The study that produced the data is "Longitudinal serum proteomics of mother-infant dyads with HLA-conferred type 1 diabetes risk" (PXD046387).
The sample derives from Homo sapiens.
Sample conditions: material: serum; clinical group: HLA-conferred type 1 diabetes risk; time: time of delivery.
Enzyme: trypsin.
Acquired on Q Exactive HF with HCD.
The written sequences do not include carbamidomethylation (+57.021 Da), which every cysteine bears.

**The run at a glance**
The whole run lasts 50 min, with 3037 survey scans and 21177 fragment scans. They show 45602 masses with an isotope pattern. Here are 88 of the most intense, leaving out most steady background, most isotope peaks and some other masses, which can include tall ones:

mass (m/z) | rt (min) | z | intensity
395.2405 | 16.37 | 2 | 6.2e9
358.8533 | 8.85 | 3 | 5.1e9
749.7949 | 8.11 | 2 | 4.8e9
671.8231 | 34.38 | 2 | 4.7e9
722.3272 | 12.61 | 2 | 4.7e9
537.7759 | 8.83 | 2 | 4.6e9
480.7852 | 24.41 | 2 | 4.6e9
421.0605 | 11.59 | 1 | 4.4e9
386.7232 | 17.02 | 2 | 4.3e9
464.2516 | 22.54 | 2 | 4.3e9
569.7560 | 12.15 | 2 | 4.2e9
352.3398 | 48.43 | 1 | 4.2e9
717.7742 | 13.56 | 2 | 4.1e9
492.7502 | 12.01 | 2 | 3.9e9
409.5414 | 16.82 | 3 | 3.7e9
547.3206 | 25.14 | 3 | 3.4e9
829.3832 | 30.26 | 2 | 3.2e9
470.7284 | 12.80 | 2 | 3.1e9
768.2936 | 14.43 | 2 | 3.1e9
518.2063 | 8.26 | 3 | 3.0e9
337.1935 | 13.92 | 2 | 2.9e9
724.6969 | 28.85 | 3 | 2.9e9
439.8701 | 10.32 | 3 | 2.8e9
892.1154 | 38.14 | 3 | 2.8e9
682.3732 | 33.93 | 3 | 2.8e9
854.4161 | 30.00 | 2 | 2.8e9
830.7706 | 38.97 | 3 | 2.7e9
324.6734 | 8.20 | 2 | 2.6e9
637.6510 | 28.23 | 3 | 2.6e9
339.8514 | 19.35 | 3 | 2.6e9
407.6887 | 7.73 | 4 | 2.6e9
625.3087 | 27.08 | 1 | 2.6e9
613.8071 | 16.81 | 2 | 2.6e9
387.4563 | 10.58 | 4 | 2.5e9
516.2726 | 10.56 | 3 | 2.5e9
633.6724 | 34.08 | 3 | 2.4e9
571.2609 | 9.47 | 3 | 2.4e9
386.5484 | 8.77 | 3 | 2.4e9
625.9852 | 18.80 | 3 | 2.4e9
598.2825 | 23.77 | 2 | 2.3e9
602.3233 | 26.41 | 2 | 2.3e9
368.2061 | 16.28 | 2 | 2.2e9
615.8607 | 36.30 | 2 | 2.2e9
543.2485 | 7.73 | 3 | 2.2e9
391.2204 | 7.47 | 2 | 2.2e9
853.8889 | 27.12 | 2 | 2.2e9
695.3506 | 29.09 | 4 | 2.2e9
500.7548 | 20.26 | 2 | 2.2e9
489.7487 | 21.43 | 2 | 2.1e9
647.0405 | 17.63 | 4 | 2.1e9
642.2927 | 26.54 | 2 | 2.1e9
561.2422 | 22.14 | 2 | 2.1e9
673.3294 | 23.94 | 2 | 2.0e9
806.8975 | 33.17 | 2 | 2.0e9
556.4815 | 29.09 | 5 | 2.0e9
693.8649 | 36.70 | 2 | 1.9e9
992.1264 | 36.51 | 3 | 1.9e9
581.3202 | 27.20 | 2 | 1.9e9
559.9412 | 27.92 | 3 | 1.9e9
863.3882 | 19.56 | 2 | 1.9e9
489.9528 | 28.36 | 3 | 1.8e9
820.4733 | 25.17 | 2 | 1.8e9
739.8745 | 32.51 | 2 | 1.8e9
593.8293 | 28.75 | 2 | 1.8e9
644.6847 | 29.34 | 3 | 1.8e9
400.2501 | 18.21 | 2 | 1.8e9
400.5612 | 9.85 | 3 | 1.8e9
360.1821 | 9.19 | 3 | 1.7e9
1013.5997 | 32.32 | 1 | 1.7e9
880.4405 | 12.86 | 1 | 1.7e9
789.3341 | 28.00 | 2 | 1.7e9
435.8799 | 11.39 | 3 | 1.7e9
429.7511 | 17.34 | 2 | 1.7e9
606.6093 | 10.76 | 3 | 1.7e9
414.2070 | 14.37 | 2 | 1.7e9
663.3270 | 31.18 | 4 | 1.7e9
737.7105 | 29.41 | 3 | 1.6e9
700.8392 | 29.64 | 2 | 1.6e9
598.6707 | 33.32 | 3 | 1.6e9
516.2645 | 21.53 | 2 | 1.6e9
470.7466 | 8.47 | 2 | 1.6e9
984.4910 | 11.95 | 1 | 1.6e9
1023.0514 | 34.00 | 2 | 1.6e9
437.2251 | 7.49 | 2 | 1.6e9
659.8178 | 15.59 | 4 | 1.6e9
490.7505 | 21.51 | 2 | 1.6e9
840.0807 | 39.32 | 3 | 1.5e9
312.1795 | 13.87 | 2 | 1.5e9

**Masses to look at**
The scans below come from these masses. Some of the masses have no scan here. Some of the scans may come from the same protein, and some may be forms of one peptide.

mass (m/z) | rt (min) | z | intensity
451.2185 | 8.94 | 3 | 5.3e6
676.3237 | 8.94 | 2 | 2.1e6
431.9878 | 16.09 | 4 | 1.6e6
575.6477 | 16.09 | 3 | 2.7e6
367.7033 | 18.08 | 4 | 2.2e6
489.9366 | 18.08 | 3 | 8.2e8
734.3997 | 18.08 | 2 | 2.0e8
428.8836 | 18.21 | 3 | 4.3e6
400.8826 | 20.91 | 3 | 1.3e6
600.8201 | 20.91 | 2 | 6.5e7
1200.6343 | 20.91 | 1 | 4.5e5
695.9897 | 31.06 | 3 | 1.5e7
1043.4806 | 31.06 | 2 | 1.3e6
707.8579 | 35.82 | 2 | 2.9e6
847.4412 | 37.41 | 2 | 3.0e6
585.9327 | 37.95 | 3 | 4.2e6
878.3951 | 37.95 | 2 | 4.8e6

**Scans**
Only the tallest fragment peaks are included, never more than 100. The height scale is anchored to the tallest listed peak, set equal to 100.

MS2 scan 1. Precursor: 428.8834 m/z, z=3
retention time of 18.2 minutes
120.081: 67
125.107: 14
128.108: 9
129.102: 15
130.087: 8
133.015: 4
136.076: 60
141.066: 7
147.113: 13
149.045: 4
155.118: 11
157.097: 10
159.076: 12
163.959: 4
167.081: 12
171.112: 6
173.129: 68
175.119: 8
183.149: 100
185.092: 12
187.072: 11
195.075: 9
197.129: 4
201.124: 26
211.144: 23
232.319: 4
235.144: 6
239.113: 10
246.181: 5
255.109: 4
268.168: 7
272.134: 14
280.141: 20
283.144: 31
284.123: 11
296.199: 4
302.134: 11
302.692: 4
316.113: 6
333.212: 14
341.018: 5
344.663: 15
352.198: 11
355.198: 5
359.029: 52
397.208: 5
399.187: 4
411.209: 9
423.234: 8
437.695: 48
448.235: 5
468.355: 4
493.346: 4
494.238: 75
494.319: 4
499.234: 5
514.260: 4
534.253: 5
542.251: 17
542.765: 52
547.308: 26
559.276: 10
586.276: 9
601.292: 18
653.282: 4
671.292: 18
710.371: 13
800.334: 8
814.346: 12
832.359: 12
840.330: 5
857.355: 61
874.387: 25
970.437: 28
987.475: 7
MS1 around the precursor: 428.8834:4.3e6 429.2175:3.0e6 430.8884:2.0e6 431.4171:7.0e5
Candidate: LSPLGEEMRD[-18.0106]R
Match confidence: fairly high, 90%
From: Apolipoprotein A-I (APOA1, P02647)
Fragment annotation:
ion	m/z
y1	175.119
y2	272.134
y4	559.276
y4 2+	280.141
y5 2+	344.663
y7	874.387
y7 2+	437.695
y8	987.475
y8 2+	494.238
y9 2+	542.765
y10 2+	586.276
b2	201.124
y2-NH3	255.109
y3-NH3	411.209
y4-NH3	542.251
y5-NH3	671.292
y6-NH3	800.334
y7-NH3	857.355
y8-NH3	970.437
y9-NH3 2+	534.253
a2	173.129
int(SP-CO)	157.097
int(GE-CO)	159.076
int(SP-H2O)	167.081
int(LG)	171.112
int(PL-CO)	183.149
int(SP)	185.092
int(GE)	187.072
int(PL)	211.144
int(PLG)	268.168
int(GEE)	316.113
int(SPLG)	355.198
int(PLGE)	397.208

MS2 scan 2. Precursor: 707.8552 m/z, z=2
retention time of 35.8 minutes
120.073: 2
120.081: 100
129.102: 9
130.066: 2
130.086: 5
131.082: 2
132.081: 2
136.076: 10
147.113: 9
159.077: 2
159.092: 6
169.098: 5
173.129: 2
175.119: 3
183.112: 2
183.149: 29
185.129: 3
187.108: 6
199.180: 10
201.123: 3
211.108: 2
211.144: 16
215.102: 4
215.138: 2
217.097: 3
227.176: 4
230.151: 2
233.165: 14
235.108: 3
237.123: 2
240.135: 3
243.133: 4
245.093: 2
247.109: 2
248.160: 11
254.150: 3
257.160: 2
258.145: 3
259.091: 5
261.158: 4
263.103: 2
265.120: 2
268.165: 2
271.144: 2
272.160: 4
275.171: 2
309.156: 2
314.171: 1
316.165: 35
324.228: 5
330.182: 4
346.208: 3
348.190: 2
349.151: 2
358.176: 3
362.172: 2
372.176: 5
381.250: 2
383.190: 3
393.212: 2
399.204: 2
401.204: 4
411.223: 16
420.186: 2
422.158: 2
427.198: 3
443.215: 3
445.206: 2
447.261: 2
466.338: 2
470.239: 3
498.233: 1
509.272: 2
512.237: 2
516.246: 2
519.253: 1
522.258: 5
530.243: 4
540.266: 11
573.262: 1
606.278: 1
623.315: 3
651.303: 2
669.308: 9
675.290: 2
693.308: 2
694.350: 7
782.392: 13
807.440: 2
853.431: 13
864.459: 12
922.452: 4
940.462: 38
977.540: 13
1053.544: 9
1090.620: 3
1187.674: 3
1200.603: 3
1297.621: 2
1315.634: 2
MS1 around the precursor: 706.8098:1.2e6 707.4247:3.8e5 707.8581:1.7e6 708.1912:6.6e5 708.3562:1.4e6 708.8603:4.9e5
Candidate: VS[+27.9949]FLSALEEYTK
Match confidence: medium, 70%
Other candidates: [+27.9949]-VSFLSALEEYTK (very low, 15%)
From: Apolipoprotein A-I (APOA1, P02647)
Fragment annotation (best match):
ion	m/z
y1	147.113
y2	248.160
y3	411.223
y4	540.266
y5	669.308
y6	782.392
y7	853.431
y8	940.462
y9	1053.544
y10	1200.603
y11	1315.634
b2	215.102
b3	362.172
y1-H2O	129.102
y1-NH3	130.086
y2-H2O	230.151
y3-H2O	393.212
y4-H2O	522.258
y5-H2O	651.303
y6-NH3 2+	383.190
y8-H2O	922.452
y11-H2O	1297.621
a2	187.108
int(SA-CO)	131.082
int(SA)	159.077
int(LS-CO)	173.129
int(LS-H2O)	183.112
int(AL)	185.129
int(LS)	201.123
int(LE-CO)	215.138
int(FL-CO)	233.165
int(S[+27.9949]F-CO)	235.108
int(YT-CO)	237.123
int(LE)	243.133
int(S[+27.9949]F-H2O)	245.093
int(YT-H2O)	247.109
int(LSA-H2O)	254.150
int(EE)	259.091
int(FL)	261.158
int(S[+27.9949]F)	263.103
int(YT)	265.120
int(LSA)	272.160
int(ALE)	314.171
int(FLS-H2O)	330.182
int(FLS)	348.190
int(LEE)	372.176
int(SALE)	401.204
int(EEY)	422.158
int(ALEE)	443.215
imm(F)	120.081
imm(Y)	136.076

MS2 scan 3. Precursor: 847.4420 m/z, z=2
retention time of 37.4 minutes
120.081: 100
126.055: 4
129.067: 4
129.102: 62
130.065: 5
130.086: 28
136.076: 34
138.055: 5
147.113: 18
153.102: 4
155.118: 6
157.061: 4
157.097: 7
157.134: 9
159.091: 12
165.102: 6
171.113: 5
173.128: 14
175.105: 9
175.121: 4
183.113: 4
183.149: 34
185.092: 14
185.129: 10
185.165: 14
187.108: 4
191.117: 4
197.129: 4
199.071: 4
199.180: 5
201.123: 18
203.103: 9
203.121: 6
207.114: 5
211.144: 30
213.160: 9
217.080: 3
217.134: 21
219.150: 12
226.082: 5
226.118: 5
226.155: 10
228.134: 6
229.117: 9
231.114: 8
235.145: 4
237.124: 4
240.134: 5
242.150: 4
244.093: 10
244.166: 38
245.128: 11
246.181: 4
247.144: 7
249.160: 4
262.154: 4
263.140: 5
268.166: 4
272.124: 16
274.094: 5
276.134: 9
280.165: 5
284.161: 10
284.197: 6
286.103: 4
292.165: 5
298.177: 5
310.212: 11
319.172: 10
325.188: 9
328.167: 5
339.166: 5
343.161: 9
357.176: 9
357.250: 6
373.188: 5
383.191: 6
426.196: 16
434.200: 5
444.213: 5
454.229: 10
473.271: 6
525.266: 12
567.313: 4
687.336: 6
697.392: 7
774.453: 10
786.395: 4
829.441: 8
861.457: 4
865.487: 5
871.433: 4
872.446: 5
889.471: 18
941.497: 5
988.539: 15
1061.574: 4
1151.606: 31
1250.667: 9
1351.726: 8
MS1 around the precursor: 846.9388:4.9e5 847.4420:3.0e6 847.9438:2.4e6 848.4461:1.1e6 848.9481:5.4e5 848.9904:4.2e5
Candidate: [+43.0058]-DLATVYVDVLKDSGR
Match confidence: medium, 65%
From: Apolipoprotein A-I (APOA1, P02647), if the peptide is right
Fragment annotation:
ion	m/z
y1	175.121
y3	319.172
y4	434.200
y7	774.453
y8	889.471
y9	988.539
y10	1151.606
y11	1250.667
y12	1351.726
b2	272.124
b3	343.161
b4	444.213
y8-NH3	872.446
b4-H2O	426.196
b5-H2O	525.266
imm(Y)	136.076

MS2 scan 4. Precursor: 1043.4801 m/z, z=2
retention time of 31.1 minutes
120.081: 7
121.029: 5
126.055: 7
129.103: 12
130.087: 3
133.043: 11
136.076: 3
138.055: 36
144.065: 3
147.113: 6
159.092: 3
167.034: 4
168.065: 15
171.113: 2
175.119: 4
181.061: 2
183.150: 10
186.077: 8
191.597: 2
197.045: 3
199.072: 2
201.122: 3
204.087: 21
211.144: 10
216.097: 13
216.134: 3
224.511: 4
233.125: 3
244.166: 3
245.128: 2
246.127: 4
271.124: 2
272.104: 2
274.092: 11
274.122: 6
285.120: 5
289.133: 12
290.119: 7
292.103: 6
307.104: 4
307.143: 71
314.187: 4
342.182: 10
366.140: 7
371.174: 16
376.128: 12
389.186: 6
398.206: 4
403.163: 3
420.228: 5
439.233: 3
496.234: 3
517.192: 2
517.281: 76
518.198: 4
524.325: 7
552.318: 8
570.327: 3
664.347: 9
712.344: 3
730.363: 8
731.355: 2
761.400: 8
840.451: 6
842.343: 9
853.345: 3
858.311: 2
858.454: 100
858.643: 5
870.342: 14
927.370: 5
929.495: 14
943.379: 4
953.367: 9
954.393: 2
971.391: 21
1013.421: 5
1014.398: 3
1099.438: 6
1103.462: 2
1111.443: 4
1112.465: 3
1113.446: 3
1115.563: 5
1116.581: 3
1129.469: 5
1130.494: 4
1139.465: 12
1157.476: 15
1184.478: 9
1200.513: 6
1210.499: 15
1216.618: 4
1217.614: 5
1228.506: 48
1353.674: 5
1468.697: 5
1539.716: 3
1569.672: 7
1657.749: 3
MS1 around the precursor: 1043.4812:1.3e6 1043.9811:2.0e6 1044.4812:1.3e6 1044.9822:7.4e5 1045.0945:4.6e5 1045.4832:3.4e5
Candidate: SQCLEDHTWAPPFPICK
Match confidence: high, 99%
From: C4b-binding protein beta chain (C4BPB, P20851)
Fragment annotation:
ion	m/z
y1	147.113
y2	307.143
y3	420.228
y4	517.281
y5	664.347
y6	761.400
y7	858.454
y8	929.495
y9	1115.563
y10	1216.618
y11	1353.674
y12	1468.697
b2	216.097
b3	376.128
b7	870.342
b8	971.391
b9	1157.476
b10	1228.506
b13	1569.672
y1-H2O	129.103
y1-NH3	130.087
y2-H2O	289.133
y2-NH3	290.119
b2-NH3	199.072
b8-H2O	953.367
b9-H2O	1139.465
b10-H2O	1210.499
a7	842.343
a9	1129.469
a10	1200.513
int(PI-CO)	183.150
int(PI)	211.144
int(PF)	245.128
int(CL-CO)	246.127
int(CL)	274.122
int(PPF)	342.182
int(PIC)	371.174
int(CLE)	403.163
int(PPFP)	439.233
int(PPFPI)	552.318
int(PPFPIC)	712.344
imm(F)	120.081
imm(C(cam))	133.043
imm(W)	159.092
y10 isotope	1217.614

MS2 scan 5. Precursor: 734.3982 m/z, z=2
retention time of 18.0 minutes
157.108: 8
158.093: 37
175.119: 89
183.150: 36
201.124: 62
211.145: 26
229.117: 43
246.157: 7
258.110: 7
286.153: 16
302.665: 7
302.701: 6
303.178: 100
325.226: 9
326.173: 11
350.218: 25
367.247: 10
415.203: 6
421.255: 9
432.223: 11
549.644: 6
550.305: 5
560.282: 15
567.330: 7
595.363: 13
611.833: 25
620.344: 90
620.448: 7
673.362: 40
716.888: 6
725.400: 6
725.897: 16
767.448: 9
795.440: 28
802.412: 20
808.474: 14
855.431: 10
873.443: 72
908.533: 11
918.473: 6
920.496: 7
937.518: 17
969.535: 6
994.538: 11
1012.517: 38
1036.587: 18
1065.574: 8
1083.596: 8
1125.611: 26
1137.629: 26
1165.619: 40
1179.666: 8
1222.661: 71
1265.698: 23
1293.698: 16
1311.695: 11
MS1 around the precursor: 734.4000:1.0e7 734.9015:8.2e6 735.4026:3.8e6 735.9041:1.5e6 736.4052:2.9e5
Candidate: VEPLRAELQEGAR
Match confidence: high, 99%
From: Apolipoprotein A-I (APOA1, P02647)
Fragment annotation:
ion	m/z
y1	175.119
y2	246.157
y3	303.178
y4	432.223
y5	560.282
y6	673.362
y7	802.412
y8	873.443
y11 2+	620.344
b2	229.117
b3	326.173
b5	595.363
b7	795.440
b8	908.533
b9	1036.587
b10	1165.619
b11	1222.661
b11 2+	611.833
b12	1293.698
y1-H2O	157.108
y1-NH3	158.093
y3-NH3	286.153
y4-NH3	415.203
y8-H2O	855.431
y9-NH3	1012.517
y10-NH3	1125.611
a2	201.124
a7	767.448
a10	1137.629
a12	1265.698
precursor-H2O 2+	725.400
precursor-NH3 2+	725.897
int(PL-CO)	183.150
int(PL)	211.145
int(QE)	258.110
int(PLR)	367.247
int(PLRAE)	567.330

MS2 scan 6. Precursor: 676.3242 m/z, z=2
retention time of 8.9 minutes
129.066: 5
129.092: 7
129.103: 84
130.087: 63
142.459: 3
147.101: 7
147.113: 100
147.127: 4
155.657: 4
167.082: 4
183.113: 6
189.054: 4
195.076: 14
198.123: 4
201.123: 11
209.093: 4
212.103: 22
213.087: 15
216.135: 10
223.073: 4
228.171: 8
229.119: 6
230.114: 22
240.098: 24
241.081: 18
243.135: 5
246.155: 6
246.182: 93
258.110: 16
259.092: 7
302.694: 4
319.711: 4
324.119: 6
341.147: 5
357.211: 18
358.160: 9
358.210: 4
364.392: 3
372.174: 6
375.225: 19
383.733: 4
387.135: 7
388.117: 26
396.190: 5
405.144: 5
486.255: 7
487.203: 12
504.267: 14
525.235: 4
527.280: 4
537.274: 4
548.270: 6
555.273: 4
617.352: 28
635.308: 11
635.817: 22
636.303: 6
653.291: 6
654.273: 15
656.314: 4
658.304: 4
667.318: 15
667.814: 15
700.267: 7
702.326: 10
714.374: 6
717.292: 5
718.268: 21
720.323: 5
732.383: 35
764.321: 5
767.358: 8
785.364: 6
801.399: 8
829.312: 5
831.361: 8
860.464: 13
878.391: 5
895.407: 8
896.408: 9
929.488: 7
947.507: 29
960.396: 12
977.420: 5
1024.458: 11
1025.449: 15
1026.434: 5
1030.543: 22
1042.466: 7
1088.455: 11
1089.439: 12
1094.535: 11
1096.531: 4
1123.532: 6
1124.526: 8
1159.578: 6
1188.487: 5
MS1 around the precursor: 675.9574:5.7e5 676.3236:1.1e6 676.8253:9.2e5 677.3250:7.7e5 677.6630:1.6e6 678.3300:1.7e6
Candidate: QEM[+15.9949]SKDLEEVK
Match confidence: high, 99%
From: Apolipoprotein A-I (APOA1, P02647)
Fragment annotation:
ion	m/z
y1	147.113
y2	246.182
y3	375.225
y4	504.267
y5	617.352
y6	732.383
y7	860.464
y8	947.507
y9	1094.535
b2	258.110
b3	405.144
b8	977.420
y1-H2O	129.103
y1-NH3	130.087
y2-H2O	228.171
y3-H2O	357.211
y4-H2O	486.255
y6-H2O	714.374
y8-H2O	929.488
y9-CH4SO	1030.543
b2-H2O	240.098
b2-NH3	241.081
b3-CH4SO	341.147
b3-H2O	387.135
b3-NH3	388.117
b6-H2O	717.292
b6-NH3	718.268
b7-NH3	831.361
b8-NH3	960.396
b9-CH4SO	1042.466
b9-H2O	1088.455
b9-NH3	1089.439
a2	230.114
precursor-H2O 2+	667.318
precursor-NH3 2+	667.814
int(SK-H2O)	198.123
int(DL-CO)	201.123
int(SK)	216.135
int(DL)	229.119
int(LE)	243.135
int(EE)	259.092
int(DLE)	358.160
int(LEE)	372.174
int(DLEE)	487.203

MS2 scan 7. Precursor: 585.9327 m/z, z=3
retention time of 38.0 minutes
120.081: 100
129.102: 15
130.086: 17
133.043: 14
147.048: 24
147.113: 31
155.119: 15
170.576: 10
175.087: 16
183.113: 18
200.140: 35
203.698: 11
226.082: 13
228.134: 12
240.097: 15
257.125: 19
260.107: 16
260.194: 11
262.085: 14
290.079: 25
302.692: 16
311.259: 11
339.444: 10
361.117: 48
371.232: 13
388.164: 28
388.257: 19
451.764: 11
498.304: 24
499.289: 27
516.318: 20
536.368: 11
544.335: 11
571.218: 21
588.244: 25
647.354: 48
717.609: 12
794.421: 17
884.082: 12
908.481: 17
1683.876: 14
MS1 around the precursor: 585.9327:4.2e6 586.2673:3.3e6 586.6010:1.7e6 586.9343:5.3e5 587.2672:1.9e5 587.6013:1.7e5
Candidate: NLCEAMENFMQQLK
Match confidence: high, 99%
From: C4b-binding protein beta chain (C4BPB, P20851)
Fragment annotation:
ion	m/z
y1	147.113
y2	260.194
y3	388.257
y4	516.318
y5	647.354
y6	794.421
y7	908.481
b2	228.134
b3	388.164
b5	588.244
y1-H2O	129.102
y1-NH3	130.086
y3-NH3	371.232
y4-H2O	498.304
y4-NH3	499.289
b5-NH3	571.218
a2	200.140
int(QQ)	257.125
int(MQ)	260.107
int(CE-CO)	262.085
int(CE)	290.079
int(CEA)	361.117
imm(F)	120.081
imm(C(cam))	133.043

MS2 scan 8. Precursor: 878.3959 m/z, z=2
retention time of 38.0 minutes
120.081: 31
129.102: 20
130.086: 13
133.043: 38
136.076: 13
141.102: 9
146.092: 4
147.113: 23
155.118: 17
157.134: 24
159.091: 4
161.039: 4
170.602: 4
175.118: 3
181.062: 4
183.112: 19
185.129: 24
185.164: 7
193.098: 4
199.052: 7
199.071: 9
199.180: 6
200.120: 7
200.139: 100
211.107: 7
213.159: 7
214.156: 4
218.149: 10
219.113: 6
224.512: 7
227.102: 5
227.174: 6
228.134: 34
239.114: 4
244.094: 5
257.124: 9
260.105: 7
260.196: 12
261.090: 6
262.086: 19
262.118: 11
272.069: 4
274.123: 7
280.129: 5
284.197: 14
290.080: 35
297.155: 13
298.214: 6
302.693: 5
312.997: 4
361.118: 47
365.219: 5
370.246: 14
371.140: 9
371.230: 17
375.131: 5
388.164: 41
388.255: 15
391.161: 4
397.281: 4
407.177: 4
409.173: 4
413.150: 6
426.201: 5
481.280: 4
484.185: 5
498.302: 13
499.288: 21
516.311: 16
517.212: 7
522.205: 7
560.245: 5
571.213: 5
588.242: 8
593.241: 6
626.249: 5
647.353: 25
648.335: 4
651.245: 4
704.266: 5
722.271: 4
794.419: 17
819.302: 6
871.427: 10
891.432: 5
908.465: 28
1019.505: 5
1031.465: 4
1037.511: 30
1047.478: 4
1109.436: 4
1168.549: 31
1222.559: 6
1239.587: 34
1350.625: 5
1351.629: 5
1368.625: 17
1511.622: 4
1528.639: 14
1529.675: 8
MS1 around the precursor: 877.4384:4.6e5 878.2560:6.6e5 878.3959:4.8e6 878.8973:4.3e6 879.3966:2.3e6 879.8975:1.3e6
Same neutral mass as scan 7, at another charge and at about the same time. The peaks in common include that scan's b5, y1, y2, y3, y4, y5, y6 and y7.
Candidate: NLCEAMENFMQQLK
Match confidence: high, 99%
From: C4b-binding protein beta chain (C4BPB, P20851)
Fragment annotation:
ion	m/z
y1	147.113
y2	260.196
y3	388.255
y4	516.311
y5	647.353
y6	794.419
y7	908.465
y8	1037.511
y9	1168.549
y10	1239.587
y11	1368.625
b2	228.134
b3	388.164
b4	517.212
b5	588.242
b9	1109.436
y1-H2O	129.102
y1-NH3	130.086
y3-H2O	370.246
y3-NH3	371.230
y4-H2O	498.302
y4-NH3	499.288
y7-NH3	891.432
y8-H2O	1019.505
y10-NH3	1222.559
y11-H2O	1350.625
y12-NH3	1511.622
b2-NH3	211.107
b3-NH3	371.140
b5-NH3	571.213
a2	200.139
a5	560.245
int(EN)	244.094
int(QQ)	257.124
int(MQ)	260.105
int(ME)	261.090
int(CE-CO)	262.086
int(NF)	262.118
int(CE-H2O)	272.069
int(LC)	274.123
int(CE)	290.080
int(CEA)	361.118
int(MEN)	375.131
int(ENF)	391.161
int(FMQ)	407.177
int(MENF)	522.205
imm(F)	120.081
imm(C(cam))	133.043
y11-H2O isotope	1351.629

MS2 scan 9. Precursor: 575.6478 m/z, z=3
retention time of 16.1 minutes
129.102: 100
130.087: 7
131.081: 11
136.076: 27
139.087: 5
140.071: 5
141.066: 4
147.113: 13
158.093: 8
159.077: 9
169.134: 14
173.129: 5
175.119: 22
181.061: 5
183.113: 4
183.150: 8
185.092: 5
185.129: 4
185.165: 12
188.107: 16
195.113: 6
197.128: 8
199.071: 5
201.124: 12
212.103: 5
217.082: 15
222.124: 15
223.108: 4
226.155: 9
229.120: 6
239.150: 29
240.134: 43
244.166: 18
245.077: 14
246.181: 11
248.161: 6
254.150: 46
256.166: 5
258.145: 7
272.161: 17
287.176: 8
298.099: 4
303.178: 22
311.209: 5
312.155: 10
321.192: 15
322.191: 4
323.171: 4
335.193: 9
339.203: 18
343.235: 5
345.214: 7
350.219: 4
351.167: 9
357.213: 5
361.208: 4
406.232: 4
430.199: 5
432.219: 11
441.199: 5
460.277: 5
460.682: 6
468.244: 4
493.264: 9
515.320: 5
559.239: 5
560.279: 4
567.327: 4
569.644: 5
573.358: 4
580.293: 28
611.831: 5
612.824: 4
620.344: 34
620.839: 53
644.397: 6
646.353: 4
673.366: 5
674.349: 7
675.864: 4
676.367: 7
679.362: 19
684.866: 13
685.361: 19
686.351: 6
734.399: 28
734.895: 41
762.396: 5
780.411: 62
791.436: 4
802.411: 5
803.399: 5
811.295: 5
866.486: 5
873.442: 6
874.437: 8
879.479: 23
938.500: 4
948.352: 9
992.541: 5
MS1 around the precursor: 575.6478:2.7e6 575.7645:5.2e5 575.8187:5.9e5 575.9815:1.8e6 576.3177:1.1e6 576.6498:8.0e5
Against scan 5, this peptide measures about 257.14 Da heavier. The peaks in common include scan 5's y1, y3, y4, y5, y6, y7, y8 and y11 2+.
Candidate: Q[+0.9840]KVEPLRAELQEGAR
Match confidence: fairly high, 90%
From: Apolipoprotein A-I (APOA1, P02647)
Fragment annotation:
ion	m/z
y1	175.119
y3	303.178
y4	432.219
y5	560.279
y6	673.366
y7	802.411
y8	873.442
y11 2+	620.344
y12 2+	684.866
y13 2+	734.399
b2	258.145
b3	357.213
y1-NH3	158.093
y11-NH3 2+	611.831
y12-H2O 2+	675.864
b2-H2O	240.134
b3-H2O	339.203
b4-H2O	468.244
b6-NH3	679.362
precursor-H2O 3+	569.644
int(PLRAE)	567.327
y12-H2O 2+ isotope	676.367
y13 2+ isotope	734.895

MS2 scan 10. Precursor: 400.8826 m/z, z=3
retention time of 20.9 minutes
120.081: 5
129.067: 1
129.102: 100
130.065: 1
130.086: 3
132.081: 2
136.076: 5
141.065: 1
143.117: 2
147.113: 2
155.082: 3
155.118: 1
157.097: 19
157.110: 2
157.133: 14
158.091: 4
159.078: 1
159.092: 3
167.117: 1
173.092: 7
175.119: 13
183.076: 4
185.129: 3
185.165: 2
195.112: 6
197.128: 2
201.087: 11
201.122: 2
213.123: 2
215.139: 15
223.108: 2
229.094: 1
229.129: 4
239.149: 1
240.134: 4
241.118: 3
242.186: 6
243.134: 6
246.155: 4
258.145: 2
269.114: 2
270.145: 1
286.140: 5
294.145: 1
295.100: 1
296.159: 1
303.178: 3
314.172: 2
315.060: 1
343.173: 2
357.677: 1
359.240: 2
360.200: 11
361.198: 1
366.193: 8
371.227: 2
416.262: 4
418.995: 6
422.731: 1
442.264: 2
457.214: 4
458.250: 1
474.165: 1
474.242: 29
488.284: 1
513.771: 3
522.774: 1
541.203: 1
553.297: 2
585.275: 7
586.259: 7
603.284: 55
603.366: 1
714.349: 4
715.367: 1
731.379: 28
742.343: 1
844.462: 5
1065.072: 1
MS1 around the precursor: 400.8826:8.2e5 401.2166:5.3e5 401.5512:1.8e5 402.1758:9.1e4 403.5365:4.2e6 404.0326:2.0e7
Candidate: [+43.0058]-LEALKENGGAR
Match confidence: fairly high, 90%
From: Apolipoprotein A-I (APOA1, P02647)
Fragment annotation:
ion	m/z
y1	175.119
y2	246.155
y3	303.178
y4	360.200
y5	474.242
y6	603.284
y7	731.379
y7 2+	366.193
y8	844.462
y8 2+	422.731
y9 2+	458.250
y10 2+	522.774
b1	157.097
b2	286.140
y1-NH3	158.091
y2-NH3	229.129
y4-NH3	343.173
y5-NH3	457.214
y6-H2O	585.275
y6-NH3	586.259
y7-NH3	714.349
y7-NH3 2+	357.677
a1	129.102
a2	258.145
int(GA)	129.067
int(AL-CO)	157.133
int(EA-CO)	173.092
int(EA-H2O)	183.076
int(AL)	185.129
int(EA)	201.087
int(NGG)	229.094
int(LK)	242.186
int(EAL-H2O)	296.159
int(EAL)	314.172
int(LKE)	371.227
int(EALK)	442.264

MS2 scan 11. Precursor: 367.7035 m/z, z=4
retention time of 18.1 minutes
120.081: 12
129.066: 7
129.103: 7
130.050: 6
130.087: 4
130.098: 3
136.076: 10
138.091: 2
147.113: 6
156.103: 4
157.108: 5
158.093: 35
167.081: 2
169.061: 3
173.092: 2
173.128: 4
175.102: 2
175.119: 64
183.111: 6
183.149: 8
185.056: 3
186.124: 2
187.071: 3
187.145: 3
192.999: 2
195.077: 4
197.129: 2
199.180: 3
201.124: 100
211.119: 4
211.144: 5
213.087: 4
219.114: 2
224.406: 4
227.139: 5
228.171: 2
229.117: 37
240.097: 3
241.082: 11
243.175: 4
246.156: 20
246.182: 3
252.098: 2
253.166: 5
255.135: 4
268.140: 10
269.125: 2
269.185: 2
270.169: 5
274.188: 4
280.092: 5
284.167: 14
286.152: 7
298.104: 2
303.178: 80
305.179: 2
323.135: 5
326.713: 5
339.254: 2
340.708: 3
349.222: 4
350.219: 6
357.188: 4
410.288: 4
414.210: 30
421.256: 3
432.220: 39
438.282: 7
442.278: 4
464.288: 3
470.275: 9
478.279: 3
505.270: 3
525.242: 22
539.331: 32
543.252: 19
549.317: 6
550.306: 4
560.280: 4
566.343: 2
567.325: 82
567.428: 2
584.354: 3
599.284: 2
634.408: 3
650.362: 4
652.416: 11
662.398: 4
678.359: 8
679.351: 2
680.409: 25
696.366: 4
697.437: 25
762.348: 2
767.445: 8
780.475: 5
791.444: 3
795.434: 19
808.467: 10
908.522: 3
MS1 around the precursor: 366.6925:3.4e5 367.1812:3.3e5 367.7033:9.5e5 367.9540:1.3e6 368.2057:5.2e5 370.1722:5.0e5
The same neutral mass as scan 5, at another charge and at about the same time. Recurring here: that scan's b2, b7, b8, y1, y2, y3, y4 and y5.
Candidate: VEPLRAELQEGAR
Match confidence: high, 99%
From: Apolipoprotein A-I (APOA1, P02647)
Fragment annotation:
ion	m/z
y1	175.119
y2	246.156
y3	303.178
y4	432.220
y5	560.280
b2	229.117
b7	795.434
b8	908.522
y1-H2O	157.108
y1-NH3	158.093
y3-NH3	286.152
y4-H2O	414.210
y5-NH3	543.252
a2	201.124
a7	767.445
int(GA)	129.066
int(EG-H2O)	169.061
int(PL-CO)	183.149
int(EG)	187.071
int(PL)	211.144
int(RAE)	357.188
int(PLRA)	438.282
int(LRAE)	470.275
int(PLRAE)	567.325
int(PLRAEL)	680.409

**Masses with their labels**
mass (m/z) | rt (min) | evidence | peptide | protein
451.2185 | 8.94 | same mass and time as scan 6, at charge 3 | QEM[+15.9949]SKDLEEVK | APOA1
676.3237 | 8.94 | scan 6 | QEM[+15.9949]SKDLEEVK | APOA1
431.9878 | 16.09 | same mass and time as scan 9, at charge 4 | Q[+0.9840]KVEPLRAELQEGAR | APOA1
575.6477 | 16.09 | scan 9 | Q[+0.9840]KVEPLRAELQEGAR | APOA1
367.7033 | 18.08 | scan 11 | VEPLRAELQEGAR | APOA1
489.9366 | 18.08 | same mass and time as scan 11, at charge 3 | VEPLRAELQEGAR | APOA1
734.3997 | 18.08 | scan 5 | VEPLRAELQEGAR | APOA1
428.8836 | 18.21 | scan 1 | LSPLGEEMRD[-18.0106]R | APOA1
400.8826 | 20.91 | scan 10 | [+43.0058]-LEALKENGGAR | APOA1
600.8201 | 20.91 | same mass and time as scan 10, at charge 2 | [+43.0058]-LEALKENGGAR | APOA1
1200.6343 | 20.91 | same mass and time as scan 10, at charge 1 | [+43.0058]-LEALKENGGAR | APOA1
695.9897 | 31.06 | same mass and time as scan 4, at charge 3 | SQCLEDHTWAPPFPICK | C4BPB
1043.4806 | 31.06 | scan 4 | SQCLEDHTWAPPFPICK | C4BPB
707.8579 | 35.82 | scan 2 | VS[+27.9949]FLSALEEYTK (site uncertain) | APOA1
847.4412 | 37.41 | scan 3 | [+43.0058]-DLATVYVDVLKDSGR (uncertain) | APOA1, if the peptide is right
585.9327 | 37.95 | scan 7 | NLCEAMENFMQQLK | C4BPB
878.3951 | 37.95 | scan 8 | NLCEAMENFMQQLK | C4BPB

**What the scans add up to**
- Scans 1, 2, 5, 6, 9, 10 and 11: 6 peptides of Apolipoprotein A-I (APOA1, P02647). These scans cover residues 108-118, 141-155, 165-175, 202-212 and 251-262 of its 267 residues. Scan 3 may belong here too.
- Scans 4, 7 and 8: 2 peptides of C4b-binding protein beta chain (C4BPB, P20851). These scans cover residues 119-135 and 214-227 of its 252 residues.